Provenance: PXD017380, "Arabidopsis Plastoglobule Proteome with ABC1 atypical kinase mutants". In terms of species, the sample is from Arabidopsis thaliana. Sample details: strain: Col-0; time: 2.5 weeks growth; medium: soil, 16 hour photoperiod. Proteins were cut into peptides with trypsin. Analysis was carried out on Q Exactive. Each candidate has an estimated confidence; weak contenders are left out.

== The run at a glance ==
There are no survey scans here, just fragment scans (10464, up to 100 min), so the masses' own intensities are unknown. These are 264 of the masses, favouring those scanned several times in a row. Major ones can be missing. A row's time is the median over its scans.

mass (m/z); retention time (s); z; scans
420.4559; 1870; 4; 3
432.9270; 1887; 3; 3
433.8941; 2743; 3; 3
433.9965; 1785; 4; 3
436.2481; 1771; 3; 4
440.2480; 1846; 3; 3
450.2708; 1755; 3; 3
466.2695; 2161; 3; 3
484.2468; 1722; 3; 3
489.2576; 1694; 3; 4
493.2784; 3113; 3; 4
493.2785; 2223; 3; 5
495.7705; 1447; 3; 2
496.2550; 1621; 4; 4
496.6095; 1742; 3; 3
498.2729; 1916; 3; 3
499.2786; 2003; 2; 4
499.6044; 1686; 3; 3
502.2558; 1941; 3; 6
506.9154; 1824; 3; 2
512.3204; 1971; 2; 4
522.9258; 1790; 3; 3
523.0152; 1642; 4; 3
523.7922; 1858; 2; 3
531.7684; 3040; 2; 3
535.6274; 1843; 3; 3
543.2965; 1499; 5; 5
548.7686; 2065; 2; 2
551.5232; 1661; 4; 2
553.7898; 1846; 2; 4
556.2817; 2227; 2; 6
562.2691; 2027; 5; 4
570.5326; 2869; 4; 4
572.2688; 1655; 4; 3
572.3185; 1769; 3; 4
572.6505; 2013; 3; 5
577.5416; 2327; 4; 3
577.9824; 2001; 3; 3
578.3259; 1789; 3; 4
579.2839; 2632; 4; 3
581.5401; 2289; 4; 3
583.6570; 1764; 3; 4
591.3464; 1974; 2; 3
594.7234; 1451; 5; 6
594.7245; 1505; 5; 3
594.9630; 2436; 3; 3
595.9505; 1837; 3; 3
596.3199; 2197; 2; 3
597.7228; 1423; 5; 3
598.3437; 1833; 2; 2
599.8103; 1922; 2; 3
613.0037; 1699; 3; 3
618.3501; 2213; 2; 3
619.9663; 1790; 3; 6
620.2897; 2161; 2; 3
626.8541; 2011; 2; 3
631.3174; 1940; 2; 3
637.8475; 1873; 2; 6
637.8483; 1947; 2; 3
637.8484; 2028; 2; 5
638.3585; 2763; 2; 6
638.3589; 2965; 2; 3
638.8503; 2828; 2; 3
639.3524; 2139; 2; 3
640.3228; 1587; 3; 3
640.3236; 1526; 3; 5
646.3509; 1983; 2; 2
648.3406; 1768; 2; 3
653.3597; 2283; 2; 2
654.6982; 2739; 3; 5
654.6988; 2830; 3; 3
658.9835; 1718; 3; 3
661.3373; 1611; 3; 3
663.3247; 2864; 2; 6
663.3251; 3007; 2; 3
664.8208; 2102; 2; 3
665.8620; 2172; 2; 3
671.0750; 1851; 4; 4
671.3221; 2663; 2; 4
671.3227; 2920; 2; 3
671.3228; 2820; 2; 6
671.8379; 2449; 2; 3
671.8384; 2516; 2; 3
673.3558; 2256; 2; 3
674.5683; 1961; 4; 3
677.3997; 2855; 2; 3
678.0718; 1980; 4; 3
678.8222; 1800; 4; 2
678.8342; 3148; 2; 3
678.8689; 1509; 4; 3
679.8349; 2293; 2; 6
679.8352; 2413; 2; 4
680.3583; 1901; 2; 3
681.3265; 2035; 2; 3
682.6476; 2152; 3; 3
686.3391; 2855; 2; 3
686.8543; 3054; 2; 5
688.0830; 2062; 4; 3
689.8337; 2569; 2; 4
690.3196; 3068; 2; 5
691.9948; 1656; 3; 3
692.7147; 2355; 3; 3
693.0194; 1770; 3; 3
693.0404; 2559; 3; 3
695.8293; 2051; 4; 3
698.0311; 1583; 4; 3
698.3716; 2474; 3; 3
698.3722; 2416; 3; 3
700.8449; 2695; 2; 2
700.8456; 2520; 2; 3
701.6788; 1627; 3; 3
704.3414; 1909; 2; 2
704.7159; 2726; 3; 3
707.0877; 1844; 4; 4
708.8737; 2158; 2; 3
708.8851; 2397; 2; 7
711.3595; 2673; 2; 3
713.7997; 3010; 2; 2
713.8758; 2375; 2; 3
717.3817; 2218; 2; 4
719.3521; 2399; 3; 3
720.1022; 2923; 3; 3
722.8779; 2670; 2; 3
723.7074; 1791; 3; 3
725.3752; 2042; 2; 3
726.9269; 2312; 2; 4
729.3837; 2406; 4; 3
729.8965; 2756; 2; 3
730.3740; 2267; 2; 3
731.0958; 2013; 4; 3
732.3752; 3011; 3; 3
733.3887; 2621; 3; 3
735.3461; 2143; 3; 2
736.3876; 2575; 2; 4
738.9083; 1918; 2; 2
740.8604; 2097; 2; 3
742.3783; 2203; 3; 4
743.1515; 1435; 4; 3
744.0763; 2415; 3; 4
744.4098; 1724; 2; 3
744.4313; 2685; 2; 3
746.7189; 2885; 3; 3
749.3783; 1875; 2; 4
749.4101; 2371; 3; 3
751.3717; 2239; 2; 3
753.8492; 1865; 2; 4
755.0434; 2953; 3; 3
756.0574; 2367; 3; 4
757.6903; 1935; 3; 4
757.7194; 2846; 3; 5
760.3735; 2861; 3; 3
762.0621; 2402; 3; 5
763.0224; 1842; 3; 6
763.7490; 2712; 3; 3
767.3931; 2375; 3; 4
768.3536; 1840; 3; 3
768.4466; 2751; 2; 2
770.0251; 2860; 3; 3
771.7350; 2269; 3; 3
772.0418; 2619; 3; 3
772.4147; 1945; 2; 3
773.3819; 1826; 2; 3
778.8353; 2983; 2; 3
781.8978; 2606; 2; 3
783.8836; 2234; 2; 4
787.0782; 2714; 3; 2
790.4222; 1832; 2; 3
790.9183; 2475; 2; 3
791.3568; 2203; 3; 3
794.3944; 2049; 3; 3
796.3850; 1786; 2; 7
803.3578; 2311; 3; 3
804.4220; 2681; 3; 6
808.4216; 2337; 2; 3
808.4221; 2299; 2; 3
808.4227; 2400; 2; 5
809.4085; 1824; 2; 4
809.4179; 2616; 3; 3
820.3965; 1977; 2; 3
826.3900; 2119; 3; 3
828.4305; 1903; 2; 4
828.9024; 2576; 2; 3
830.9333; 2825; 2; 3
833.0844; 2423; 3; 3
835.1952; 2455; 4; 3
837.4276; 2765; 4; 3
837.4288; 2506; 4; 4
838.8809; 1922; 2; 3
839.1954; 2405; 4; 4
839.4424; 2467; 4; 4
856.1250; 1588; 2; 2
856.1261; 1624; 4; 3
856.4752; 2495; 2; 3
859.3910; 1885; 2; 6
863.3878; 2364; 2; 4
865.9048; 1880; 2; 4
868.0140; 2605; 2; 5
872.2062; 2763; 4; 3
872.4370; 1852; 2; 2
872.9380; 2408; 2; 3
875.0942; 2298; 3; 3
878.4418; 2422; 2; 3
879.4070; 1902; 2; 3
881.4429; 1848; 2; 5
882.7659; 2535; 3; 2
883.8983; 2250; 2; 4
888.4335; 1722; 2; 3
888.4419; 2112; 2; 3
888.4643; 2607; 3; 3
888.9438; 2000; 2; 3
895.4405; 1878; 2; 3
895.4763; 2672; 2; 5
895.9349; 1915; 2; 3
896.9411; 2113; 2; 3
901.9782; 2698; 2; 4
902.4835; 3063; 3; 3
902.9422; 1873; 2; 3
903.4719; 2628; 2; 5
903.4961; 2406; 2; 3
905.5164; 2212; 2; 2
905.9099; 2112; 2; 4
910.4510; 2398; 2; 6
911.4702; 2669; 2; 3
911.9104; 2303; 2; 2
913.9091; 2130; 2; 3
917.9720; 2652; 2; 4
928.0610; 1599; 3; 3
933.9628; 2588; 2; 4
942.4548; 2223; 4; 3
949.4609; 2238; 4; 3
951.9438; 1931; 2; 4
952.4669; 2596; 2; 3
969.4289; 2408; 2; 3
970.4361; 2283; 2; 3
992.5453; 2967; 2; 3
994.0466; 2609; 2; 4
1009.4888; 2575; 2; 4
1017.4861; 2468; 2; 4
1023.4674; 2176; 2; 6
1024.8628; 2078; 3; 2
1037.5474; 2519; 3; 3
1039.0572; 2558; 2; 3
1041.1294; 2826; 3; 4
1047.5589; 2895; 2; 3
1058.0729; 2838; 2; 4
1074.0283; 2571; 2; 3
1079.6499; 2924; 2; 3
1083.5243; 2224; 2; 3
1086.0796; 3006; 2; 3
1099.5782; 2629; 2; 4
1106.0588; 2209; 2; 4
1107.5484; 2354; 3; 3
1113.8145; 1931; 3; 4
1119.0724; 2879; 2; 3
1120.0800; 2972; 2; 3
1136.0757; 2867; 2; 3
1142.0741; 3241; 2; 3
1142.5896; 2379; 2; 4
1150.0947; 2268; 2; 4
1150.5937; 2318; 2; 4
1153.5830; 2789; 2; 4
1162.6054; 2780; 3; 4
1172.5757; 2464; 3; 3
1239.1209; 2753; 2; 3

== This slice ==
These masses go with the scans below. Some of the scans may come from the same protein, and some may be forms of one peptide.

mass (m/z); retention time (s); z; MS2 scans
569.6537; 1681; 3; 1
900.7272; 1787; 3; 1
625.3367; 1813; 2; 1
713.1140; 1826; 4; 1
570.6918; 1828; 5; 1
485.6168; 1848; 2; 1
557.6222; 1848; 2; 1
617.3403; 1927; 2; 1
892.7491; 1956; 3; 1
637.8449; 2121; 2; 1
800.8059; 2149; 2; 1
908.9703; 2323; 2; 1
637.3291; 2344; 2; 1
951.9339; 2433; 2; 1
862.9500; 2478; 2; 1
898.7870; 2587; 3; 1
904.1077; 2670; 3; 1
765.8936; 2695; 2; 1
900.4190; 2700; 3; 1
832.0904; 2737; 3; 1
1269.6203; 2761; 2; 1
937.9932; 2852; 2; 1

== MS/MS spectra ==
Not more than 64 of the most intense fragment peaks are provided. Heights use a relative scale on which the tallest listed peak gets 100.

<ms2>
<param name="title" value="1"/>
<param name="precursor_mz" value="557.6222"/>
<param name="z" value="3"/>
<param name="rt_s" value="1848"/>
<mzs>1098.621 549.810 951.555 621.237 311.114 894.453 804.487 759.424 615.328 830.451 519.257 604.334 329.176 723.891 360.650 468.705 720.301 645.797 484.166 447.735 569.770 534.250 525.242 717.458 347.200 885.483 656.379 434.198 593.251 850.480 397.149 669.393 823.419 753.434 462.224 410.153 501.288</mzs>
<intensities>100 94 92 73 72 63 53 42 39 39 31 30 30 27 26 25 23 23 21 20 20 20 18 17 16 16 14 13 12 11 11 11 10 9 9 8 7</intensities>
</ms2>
Ranking:
#1 SHGSDHVFSLASTVVK (prob. 0.90)
Fragment ions: y9 951.555; b6 621.237; y8 804.487; y14++ 723.891; b7++ 360.650; b9-H2O++ 468.705; b7 720.301; b11++ 569.770; b10++ 534.250; b10-H2O++ 525.242; y7 717.458; b8++ 434.198; int HGSD 397.149

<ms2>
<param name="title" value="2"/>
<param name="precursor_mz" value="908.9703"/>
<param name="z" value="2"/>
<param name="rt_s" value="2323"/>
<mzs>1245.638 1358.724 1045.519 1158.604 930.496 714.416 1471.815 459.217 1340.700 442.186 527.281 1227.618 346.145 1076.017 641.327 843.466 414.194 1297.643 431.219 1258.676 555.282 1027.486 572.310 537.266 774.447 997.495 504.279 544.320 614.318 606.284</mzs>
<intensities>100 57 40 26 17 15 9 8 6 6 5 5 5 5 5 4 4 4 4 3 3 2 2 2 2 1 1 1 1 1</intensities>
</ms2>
Ranking:
#1 SSGNLLSIDSEPIEISR (prob. 0.99)
Fragment ions: y11 1245.638; y12 1358.724; y9 1045.519; y10 1158.604; y8 930.496; y6 714.416; y13 1471.815; b5 459.217; y12-H2O 1340.700; y11-H2O 1227.618; b7-H2O 641.327; y7 843.466; b6-NH3 555.282; b6 572.310; y4 504.279; y11-H2O++ 614.318

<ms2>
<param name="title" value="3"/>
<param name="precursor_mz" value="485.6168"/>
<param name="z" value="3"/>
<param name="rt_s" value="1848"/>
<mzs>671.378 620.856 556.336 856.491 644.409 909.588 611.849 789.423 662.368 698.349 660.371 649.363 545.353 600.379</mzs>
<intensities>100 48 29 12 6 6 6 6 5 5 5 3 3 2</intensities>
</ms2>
Ranking:
#1 ITEVRPDVSLVAR (prob. 0.90)
Fragment ions: y12++ 671.378; y11++ 620.856; y10++ 556.336; y8 856.491; y6 644.409; y11-H2O++ 611.849; y12-H2O++ 662.368

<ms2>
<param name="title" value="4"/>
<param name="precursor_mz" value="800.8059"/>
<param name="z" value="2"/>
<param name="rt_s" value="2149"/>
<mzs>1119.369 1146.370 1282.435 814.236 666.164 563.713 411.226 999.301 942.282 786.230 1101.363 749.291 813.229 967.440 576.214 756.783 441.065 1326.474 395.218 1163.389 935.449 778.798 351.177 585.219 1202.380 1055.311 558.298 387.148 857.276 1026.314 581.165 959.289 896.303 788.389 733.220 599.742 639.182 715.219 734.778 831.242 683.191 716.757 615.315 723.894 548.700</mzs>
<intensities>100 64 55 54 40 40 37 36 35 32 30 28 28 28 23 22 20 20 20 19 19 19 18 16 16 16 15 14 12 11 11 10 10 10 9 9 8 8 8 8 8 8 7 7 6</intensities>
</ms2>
Ranking:
#1 AAEDPEFETFYTK with an iron(III) ion in place of three protons (+52.911 Da); the site is not settled (prob. 0.90)
Fragment ions: b6 666.164; y3 411.226; b8 942.282; b7 813.229; y12-NH3++ 756.783; y7 935.449; y4 558.298; b4 387.148; y6 788.389

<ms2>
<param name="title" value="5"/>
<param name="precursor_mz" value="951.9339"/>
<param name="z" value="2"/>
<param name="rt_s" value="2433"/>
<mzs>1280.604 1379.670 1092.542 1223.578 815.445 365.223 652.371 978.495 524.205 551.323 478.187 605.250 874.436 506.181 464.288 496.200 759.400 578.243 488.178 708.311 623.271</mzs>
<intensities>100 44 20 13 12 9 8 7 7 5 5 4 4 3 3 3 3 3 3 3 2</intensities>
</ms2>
Ranking:
#1 GSTDYVGMNYYTSVFAK (prob. 0.99)
Fragment ions: y11 1280.604; y12 1379.670; y9 1092.542; y10 1223.578; y7 815.445; y3 365.223; y6 652.371; y8 978.495; b5 524.205; y5 551.323; b6-H2O 605.250; b5-H2O 506.181; y4 464.288; b6 623.271

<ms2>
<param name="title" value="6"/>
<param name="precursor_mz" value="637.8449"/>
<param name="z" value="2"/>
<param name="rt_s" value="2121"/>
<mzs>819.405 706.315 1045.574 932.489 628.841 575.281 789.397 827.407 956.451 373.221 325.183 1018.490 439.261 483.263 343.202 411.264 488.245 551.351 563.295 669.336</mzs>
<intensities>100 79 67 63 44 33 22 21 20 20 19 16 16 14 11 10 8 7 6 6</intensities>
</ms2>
Ranking:
#1 QTLLLMSDTPR (prob. 0.99)
Fragment ions: y7 819.405; y6 706.315; y9 1045.574; y8 932.489; precursor-H2O++ 628.841; y5 575.281; y3 373.221; b3-H2O 325.183; b4-NH3 439.261; b3 343.202; y4 488.245; b5-H2O 551.351

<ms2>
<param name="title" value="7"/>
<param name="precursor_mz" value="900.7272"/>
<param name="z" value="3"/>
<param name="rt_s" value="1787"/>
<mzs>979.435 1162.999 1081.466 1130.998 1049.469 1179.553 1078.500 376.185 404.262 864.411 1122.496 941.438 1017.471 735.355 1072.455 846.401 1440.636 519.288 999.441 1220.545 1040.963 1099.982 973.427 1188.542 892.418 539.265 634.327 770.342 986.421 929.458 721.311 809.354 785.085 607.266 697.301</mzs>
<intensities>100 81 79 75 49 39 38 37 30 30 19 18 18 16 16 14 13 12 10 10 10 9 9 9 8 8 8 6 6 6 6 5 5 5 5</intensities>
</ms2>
Ranking:
#1 DFLYTDM[+15.9949]KTENM[+15.9949]TVDETDDTRK (prob. 0.99)
Fragment ions: y8 979.435; y19++ 1162.999; y18++ 1081.466; y19-CH4SO++ 1130.998; y18-CH4SO++ 1049.469; y10 1179.553; y9 1078.500; b3 376.185; y3 404.262; y7 864.411; y6 735.355; y18-H2O++ 1072.455; y7-H2O 846.401; y12 1440.636; y4 519.288; y16++ 973.427; y5 634.327

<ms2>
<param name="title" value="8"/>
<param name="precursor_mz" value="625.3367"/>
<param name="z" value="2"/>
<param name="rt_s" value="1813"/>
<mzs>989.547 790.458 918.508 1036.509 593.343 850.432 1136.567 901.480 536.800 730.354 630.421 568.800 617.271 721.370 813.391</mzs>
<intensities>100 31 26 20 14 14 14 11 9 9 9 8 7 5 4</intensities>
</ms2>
Ranking:
#1 IM[+15.9949]AQC[+57.0215]SAVLLK (prob. 0.99)
Fragment ions: y9 989.547; y7 790.458; y8 918.508; precursor-CH4SO++ 593.343; y10 1136.567; y8-NH3 901.480; y10-CH4SO++ 536.800; y6 630.421; y10++ 568.800; b8-CH4SO 813.391

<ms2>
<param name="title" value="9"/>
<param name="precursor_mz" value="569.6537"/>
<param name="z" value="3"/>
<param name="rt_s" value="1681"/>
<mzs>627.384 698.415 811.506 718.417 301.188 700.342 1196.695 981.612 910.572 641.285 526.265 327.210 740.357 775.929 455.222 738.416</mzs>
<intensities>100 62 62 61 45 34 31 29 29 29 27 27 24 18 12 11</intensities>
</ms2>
Ranking:
#1 GVDPAASQAVLAPTKPGK (prob. 0.99)
Fragment ions: y6 627.384; y7 698.415; y8 811.506; y15++ 718.417; y3 301.188; y12 1196.695; y10 981.612; y9 910.572; int PAASQA 526.265; y16++ 775.929; int PAASQ 455.222

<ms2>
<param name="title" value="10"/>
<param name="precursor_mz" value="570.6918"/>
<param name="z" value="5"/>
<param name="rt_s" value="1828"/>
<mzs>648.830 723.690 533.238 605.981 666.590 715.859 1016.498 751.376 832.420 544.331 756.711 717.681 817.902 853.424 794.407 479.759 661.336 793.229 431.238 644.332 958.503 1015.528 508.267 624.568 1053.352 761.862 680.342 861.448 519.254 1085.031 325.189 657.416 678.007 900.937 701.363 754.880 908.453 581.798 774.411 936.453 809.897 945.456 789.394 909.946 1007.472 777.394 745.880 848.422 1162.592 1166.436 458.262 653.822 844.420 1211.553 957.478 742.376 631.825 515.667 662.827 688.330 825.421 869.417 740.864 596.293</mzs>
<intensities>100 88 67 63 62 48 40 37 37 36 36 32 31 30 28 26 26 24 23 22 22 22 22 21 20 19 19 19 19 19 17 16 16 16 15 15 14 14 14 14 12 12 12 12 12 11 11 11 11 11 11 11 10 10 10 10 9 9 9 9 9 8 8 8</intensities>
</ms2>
Ranking:
#1 SVAPNLVHTDEREPAAFGPSLKPEC[+57.0215]K (prob. 0.99)
Fragment ions: y19+++ 723.690; y4 533.238; y16+++ 605.981; b13-H2O++ 715.859; y18++ 1016.498; y22+++ 832.420; y20+++ 756.711; y21+++ 794.407; y8++ 479.759; y5 661.336; y12-NH3++ 644.332; y8 958.503; y9 1015.528; y9++ 508.267; y7 861.448; y19++ 1085.031; int PNL 325.189; y18+++ 678.007; y13++ 701.363; y16++ 908.453; y10++ 581.798; y6 774.411; y18-H2O++ 1007.472; b24+++ 848.422; y10 1162.592; b16++ 844.420

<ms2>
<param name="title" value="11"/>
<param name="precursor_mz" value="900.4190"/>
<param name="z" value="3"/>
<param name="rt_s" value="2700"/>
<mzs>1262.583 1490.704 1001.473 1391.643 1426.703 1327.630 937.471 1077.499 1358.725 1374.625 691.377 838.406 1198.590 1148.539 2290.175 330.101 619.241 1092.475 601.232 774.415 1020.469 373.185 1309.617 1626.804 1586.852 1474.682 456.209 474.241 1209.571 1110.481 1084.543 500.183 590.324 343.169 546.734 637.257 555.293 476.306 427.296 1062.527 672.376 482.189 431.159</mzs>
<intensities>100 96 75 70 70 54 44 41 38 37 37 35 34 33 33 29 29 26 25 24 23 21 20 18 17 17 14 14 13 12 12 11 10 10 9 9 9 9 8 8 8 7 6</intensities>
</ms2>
Ranking:
#1 EAM[+15.9949]STTPFQTVVENFYM[+15.9949]TNSITR (prob. 0.90)
Fragment ions: y10 1262.583; y12 1490.704; y8 1001.473; y11 1391.643; y12-CH4SO 1426.703; y11-CH4SO 1327.630; y8-CH4SO 937.471; y11-NH3 1374.625; y6 691.377; y7 838.406; y10-CH4SO 1198.590; y9 1148.539; b6-H2O 619.241; b10-H2O 1092.475; y7-CH4SO 774.415; int PFQ 373.185; b10 1110.481; y9-CH4SO 1084.543; y5 590.324; b6 637.257; int PFQTVV 672.376

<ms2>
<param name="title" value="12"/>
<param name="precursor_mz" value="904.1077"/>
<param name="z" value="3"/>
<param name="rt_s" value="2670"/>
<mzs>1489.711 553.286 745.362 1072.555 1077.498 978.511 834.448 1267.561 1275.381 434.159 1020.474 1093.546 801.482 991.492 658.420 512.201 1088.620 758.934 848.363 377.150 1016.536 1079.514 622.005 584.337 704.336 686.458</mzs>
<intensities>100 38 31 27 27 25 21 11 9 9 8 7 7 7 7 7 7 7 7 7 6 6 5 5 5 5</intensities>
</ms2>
Ranking:
#1 NDFGVWEIFLPNNADGSPAIPHGSR (prob. 0.90)
Fragment ions: y15 1489.711; y5 553.286; y15++ 745.362; y10 978.511; y8 834.448; b4 434.159; y11 1093.546; b7 848.363; b3 377.150

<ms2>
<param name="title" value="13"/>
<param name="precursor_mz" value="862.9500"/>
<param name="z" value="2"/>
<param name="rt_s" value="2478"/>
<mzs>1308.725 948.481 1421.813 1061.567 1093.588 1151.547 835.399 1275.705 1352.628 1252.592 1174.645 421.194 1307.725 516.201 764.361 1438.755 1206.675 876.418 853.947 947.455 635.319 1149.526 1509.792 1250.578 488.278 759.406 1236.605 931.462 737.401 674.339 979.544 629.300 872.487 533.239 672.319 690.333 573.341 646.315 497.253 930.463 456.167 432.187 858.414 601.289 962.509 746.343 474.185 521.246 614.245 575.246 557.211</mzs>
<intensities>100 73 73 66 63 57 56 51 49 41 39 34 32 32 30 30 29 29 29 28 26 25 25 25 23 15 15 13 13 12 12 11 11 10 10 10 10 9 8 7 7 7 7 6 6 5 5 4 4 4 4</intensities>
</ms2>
Ranking:
#1 QSAYTLLLAETIC[+57.0215]NK (prob. 0.99)
Fragment ions: y8 948.481; y9 1061.567; y7 835.399; y11 1275.705; y10 1174.645; y3 421.194; y6 764.361; y12 1438.755; precursor-H2O++ 853.947; y5 635.319; y13 1509.792; b7-H2O 759.406; y8-NH3 931.462; b8-H2O 872.487; b5-H2O 533.239; b6-H2O 646.315; y8-H2O 930.463; b4-H2O 432.187; y6-H2O 746.343

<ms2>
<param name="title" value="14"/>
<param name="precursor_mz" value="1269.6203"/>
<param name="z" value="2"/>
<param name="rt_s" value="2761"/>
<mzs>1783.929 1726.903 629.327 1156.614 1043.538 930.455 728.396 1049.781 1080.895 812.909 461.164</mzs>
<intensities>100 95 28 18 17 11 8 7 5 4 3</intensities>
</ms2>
Ranking:
#1 EFDSYLGPGSSLEILSDVPLEDR (prob. 0.90)
Fragment ions: y17 1783.929; y16 1726.903; y5 629.327; y10 1156.614; y9 1043.538; y8 930.455; y6 728.396; b4-H2O 461.164

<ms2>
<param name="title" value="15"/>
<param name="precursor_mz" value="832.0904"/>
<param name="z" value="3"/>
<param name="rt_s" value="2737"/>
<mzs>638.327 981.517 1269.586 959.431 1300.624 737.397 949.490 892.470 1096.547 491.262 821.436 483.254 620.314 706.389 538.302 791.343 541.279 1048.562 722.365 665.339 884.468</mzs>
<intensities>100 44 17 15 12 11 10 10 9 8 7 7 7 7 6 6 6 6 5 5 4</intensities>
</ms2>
Ranking: unidentified

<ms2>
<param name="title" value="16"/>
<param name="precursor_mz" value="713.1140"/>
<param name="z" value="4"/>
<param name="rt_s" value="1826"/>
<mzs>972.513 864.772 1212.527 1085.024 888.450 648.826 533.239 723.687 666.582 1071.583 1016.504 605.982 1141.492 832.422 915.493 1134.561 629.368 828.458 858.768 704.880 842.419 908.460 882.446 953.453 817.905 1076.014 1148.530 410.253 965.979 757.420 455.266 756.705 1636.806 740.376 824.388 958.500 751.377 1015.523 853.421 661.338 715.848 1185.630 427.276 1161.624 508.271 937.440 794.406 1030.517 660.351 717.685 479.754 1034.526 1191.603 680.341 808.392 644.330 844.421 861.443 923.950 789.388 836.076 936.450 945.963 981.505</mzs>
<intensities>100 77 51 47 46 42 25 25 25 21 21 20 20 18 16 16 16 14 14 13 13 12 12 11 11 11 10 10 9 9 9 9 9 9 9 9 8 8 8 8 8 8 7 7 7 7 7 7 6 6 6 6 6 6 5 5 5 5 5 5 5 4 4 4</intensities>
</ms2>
Same neutral mass as scan 10, at another charge and at about the same time. Recurring here: that scan's y16++, y16+++, y18++, y19++, y19+++, y20+++, y21+++ and y22+++.
Ranking:
#1 SVAPNLVHTDEREPAAFGPSLKPEC[+57.0215]K (prob. 0.99)
Fragment ions: y23+++ 864.772; y19++ 1085.024; y24+++ 888.450; y23++++ 648.826; y4 533.239; y19+++ 723.687; y18++ 1016.504; y16+++ 605.982; y22+++ 832.422; y20++ 1134.561; y16++ 908.460; y19-H2O++ 1076.014; y17++ 965.979; y20+++ 756.705; y8 958.500; y9 1015.523; y5 661.338; b13-H2O++ 715.848; y9++ 508.271; y21+++ 794.406; b12++ 660.351; y8++ 479.754; b10 1034.526; y12-NH3++ 644.330; b16++ 844.421; y7 861.443
Likely also present: LGANVGSAQGPTGLGK (2+), giving b5 455.266; y7 629.368; y8 757.420; y9 828.458; y10 915.493; y11 972.513; y12 1071.583; y13 1185.630

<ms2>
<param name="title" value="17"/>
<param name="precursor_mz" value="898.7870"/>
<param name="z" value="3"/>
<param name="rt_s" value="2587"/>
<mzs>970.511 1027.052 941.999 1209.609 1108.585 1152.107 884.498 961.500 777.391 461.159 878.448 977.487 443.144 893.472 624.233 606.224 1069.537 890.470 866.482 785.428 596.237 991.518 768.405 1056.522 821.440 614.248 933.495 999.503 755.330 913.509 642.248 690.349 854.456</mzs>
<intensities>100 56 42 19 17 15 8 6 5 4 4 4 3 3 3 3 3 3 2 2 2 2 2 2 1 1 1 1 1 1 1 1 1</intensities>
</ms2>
Ranking:
#1 EFDSYLGPGSSLEILSDVPLEDRR (prob. 0.90)
Fragment ions: y18++ 970.511; y19++ 1027.052; y17++ 941.999; y22++ 1209.609; y20++ 1108.585; y21++ 1152.107; y7 884.498; y18-H2O++ 961.500; y16++ 893.472; b5-H2O 624.233; y9-NH3 1069.537; y7-H2O 866.482; y6 785.428; y6-NH3 768.405; y14++ 821.440; a5 614.248; y17-NH3++ 933.495; b6 755.330; b5 642.248

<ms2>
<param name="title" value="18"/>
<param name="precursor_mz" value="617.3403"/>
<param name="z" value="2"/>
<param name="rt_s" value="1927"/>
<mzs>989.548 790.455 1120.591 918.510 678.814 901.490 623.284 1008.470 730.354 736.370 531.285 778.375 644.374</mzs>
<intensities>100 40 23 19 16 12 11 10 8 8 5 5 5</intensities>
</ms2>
Relative to scan 8, the neutral mass is about 15.99 Da lighter. Recurring here: that scan's y7, y8 and y9. Shifted by that mass: scan 8's y10 to 1120.591.
Ranking:
#1 IMAQC[+57.0215]SAVLLK (prob. 0.90)
Fragment ions: y9 989.548; y7 790.455; y10 1120.591; y8 918.510; y8-NH3 901.490

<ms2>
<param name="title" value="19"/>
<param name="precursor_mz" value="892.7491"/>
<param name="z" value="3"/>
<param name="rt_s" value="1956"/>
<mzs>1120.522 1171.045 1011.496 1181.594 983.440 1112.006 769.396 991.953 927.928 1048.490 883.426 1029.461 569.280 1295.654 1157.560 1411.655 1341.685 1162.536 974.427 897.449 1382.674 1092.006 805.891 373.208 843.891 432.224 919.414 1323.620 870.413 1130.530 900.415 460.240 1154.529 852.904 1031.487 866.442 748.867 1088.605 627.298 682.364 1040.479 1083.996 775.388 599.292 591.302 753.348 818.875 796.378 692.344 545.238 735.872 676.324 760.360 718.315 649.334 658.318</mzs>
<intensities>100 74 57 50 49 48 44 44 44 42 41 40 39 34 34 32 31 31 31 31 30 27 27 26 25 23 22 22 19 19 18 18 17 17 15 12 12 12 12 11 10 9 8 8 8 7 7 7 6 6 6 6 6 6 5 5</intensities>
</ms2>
Ranking:
#1 TSFTGSLQDENNSNGLNQSLHDAAR (prob. 0.99)
Fragment ions: y21++ 1120.522; y22++ 1171.045; y9 1011.496; y11 1181.594; y18-NH3++ 983.440; y21-NH3++ 1112.006; y7 769.396; y18++ 991.953; y17++ 927.928; y19++ 1048.490; y5 569.280; y12 1295.654; y22-NH3++ 1162.536; y8 897.449; y13 1382.674; y20++ 1092.006; y15++ 805.891; y4 432.224; b9-H2O 919.414; y16++ 870.413; y14++ 748.867; y6 682.364; y11++ 591.302; b7-H2O 676.324

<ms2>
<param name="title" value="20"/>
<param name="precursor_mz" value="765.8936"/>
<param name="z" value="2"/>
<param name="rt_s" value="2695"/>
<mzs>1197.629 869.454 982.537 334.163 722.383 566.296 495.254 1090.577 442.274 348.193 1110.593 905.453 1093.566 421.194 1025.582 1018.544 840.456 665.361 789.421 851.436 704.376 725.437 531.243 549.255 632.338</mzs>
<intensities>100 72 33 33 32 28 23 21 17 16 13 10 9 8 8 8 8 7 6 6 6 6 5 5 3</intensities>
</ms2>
Ranking:
#1 FWSQIFGVAFSNK (prob. 0.99)
Fragment ions: y11 1197.629; y8 869.454; y9 982.537; y7 722.383; y5 566.296; y4 495.254; y3 348.193; y10 1110.593; y10-NH3 1093.566; b3 421.194; y6 665.361; y8-H2O 851.436; y7-H2O 704.376; b4-H2O 531.243; b4 549.255

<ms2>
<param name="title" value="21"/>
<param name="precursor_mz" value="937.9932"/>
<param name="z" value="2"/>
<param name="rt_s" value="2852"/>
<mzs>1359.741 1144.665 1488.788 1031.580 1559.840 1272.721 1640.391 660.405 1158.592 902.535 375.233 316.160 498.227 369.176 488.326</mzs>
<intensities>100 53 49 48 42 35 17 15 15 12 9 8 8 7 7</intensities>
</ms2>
Ranking:
#1 ESVAESGALEEITALLSR (prob. 0.90)
Fragment ions: y13 1359.741; y10 1144.665; y14 1488.788; y9 1031.580; y15 1559.840; y12 1272.721; y6 660.405; y8 902.535; y3 375.233; b5-H2O 498.227; b4-H2O 369.176; y4 488.326

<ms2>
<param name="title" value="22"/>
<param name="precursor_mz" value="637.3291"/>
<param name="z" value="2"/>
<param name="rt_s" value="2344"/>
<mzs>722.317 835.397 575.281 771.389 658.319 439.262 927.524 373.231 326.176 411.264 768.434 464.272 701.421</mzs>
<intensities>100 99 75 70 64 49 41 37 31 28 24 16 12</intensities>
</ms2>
Ranking:
#1 [-17.0265]-QTLLLM[+15.9949]SDTPR (prob. 0.90)
Fragment ions: y6 722.317; y7 835.397; y5 575.281; y6-CH4SO 658.319; b4 439.262; b3 326.176; a4 411.264

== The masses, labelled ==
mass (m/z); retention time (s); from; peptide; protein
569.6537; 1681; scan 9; GVDPAASQAVLAPTKPGK; At1g17220
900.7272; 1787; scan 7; DFLYTDM[+15.9949]KTENM[+15.9949]TVDETDDTRK; At5g02940
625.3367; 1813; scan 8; IM[+15.9949]AQC[+57.0215]SAVLLK; EMB1467
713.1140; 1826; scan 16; SVAPNLVHTDEREPAAFGPSLKPEC[+57.0215]K; EMB1467
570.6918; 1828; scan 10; SVAPNLVHTDEREPAAFGPSLKPEC[+57.0215]K; EMB1467
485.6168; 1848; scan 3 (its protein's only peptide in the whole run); ITEVRPDVSLVAR; CuAOalpha2 (or a close relative) (rests on one peptide)
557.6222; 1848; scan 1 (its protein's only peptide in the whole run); SHGSDHVFSLASTVVK; hypothetical protein (A0A7G2F1J9) (rests on one peptide)
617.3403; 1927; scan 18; IMAQC[+57.0215]SAVLLK; EMB1467
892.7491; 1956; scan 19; TSFTGSLQDENNSNGLNQSLHDAAR; AT3G11560 protein (Q8H0W4)
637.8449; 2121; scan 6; QTLLLMSDTPR; At5g02940
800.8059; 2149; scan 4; AAEDPEFETFYTK plus an iron(III) ion in place of three protons (+52.911 Da), site not determined; psbD
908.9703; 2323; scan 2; SSGNLLSIDSEPIEISR; AT3G11560 protein (Q8H0W4)
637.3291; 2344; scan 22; [-17.0265]-QTLLLM[+15.9949]SDTPR; At5g02940
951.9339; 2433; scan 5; GSTDYVGMNYYTSVFAK; BGLU18
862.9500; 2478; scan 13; QSAYTLLLAETIC[+57.0215]NK; At5g02940
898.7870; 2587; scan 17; EFDSYLGPGSSLEILSDVPLEDRR; At5g02940
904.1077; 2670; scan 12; NDFGVWEIFLPNNADGSPAIPHGSR; SBE2.1
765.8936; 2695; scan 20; FWSQIFGVAFSNK; psbD
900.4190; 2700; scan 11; EAM[+15.9949]STTPFQTVVENFYM[+15.9949]TNSITR; EMB1467
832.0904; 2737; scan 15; unknown; -
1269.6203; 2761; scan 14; EFDSYLGPGSSLEILSDVPLEDR; At5g02940
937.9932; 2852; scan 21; ESVAESGALEEITALLSR; -

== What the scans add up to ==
- Scans 2 and 19: 2 peptides of AT3G11560 protein (At3g11560, Q8H0W4). These scans cover residues 98-122 and 674-690 of its 872 residues.
- Scans 4 and 20: 2 peptides of Photosystem II D2 protein (psbD, P56761). These scans cover residues 253-265 and 306-318 of its 353 residues.
- Scans 6, 7, 13, 14, 17 and 22: 5 peptides of Putative ion channel POLLUX-like 1 (At5g02940, Q8VZM7). These scans cover residues 295-305, 497-518, 568-591 and 661-675 of its 813 residues.
- Scans 8, 10, 11, 16 and 18: 3 peptides of NADH dehydrogenase [ubiquinone] iron-sulfur protein 1, mitochondrial (EMB1467, Q9FGI6). These scans cover residues 682-730 and 734-744 of its 748 residues.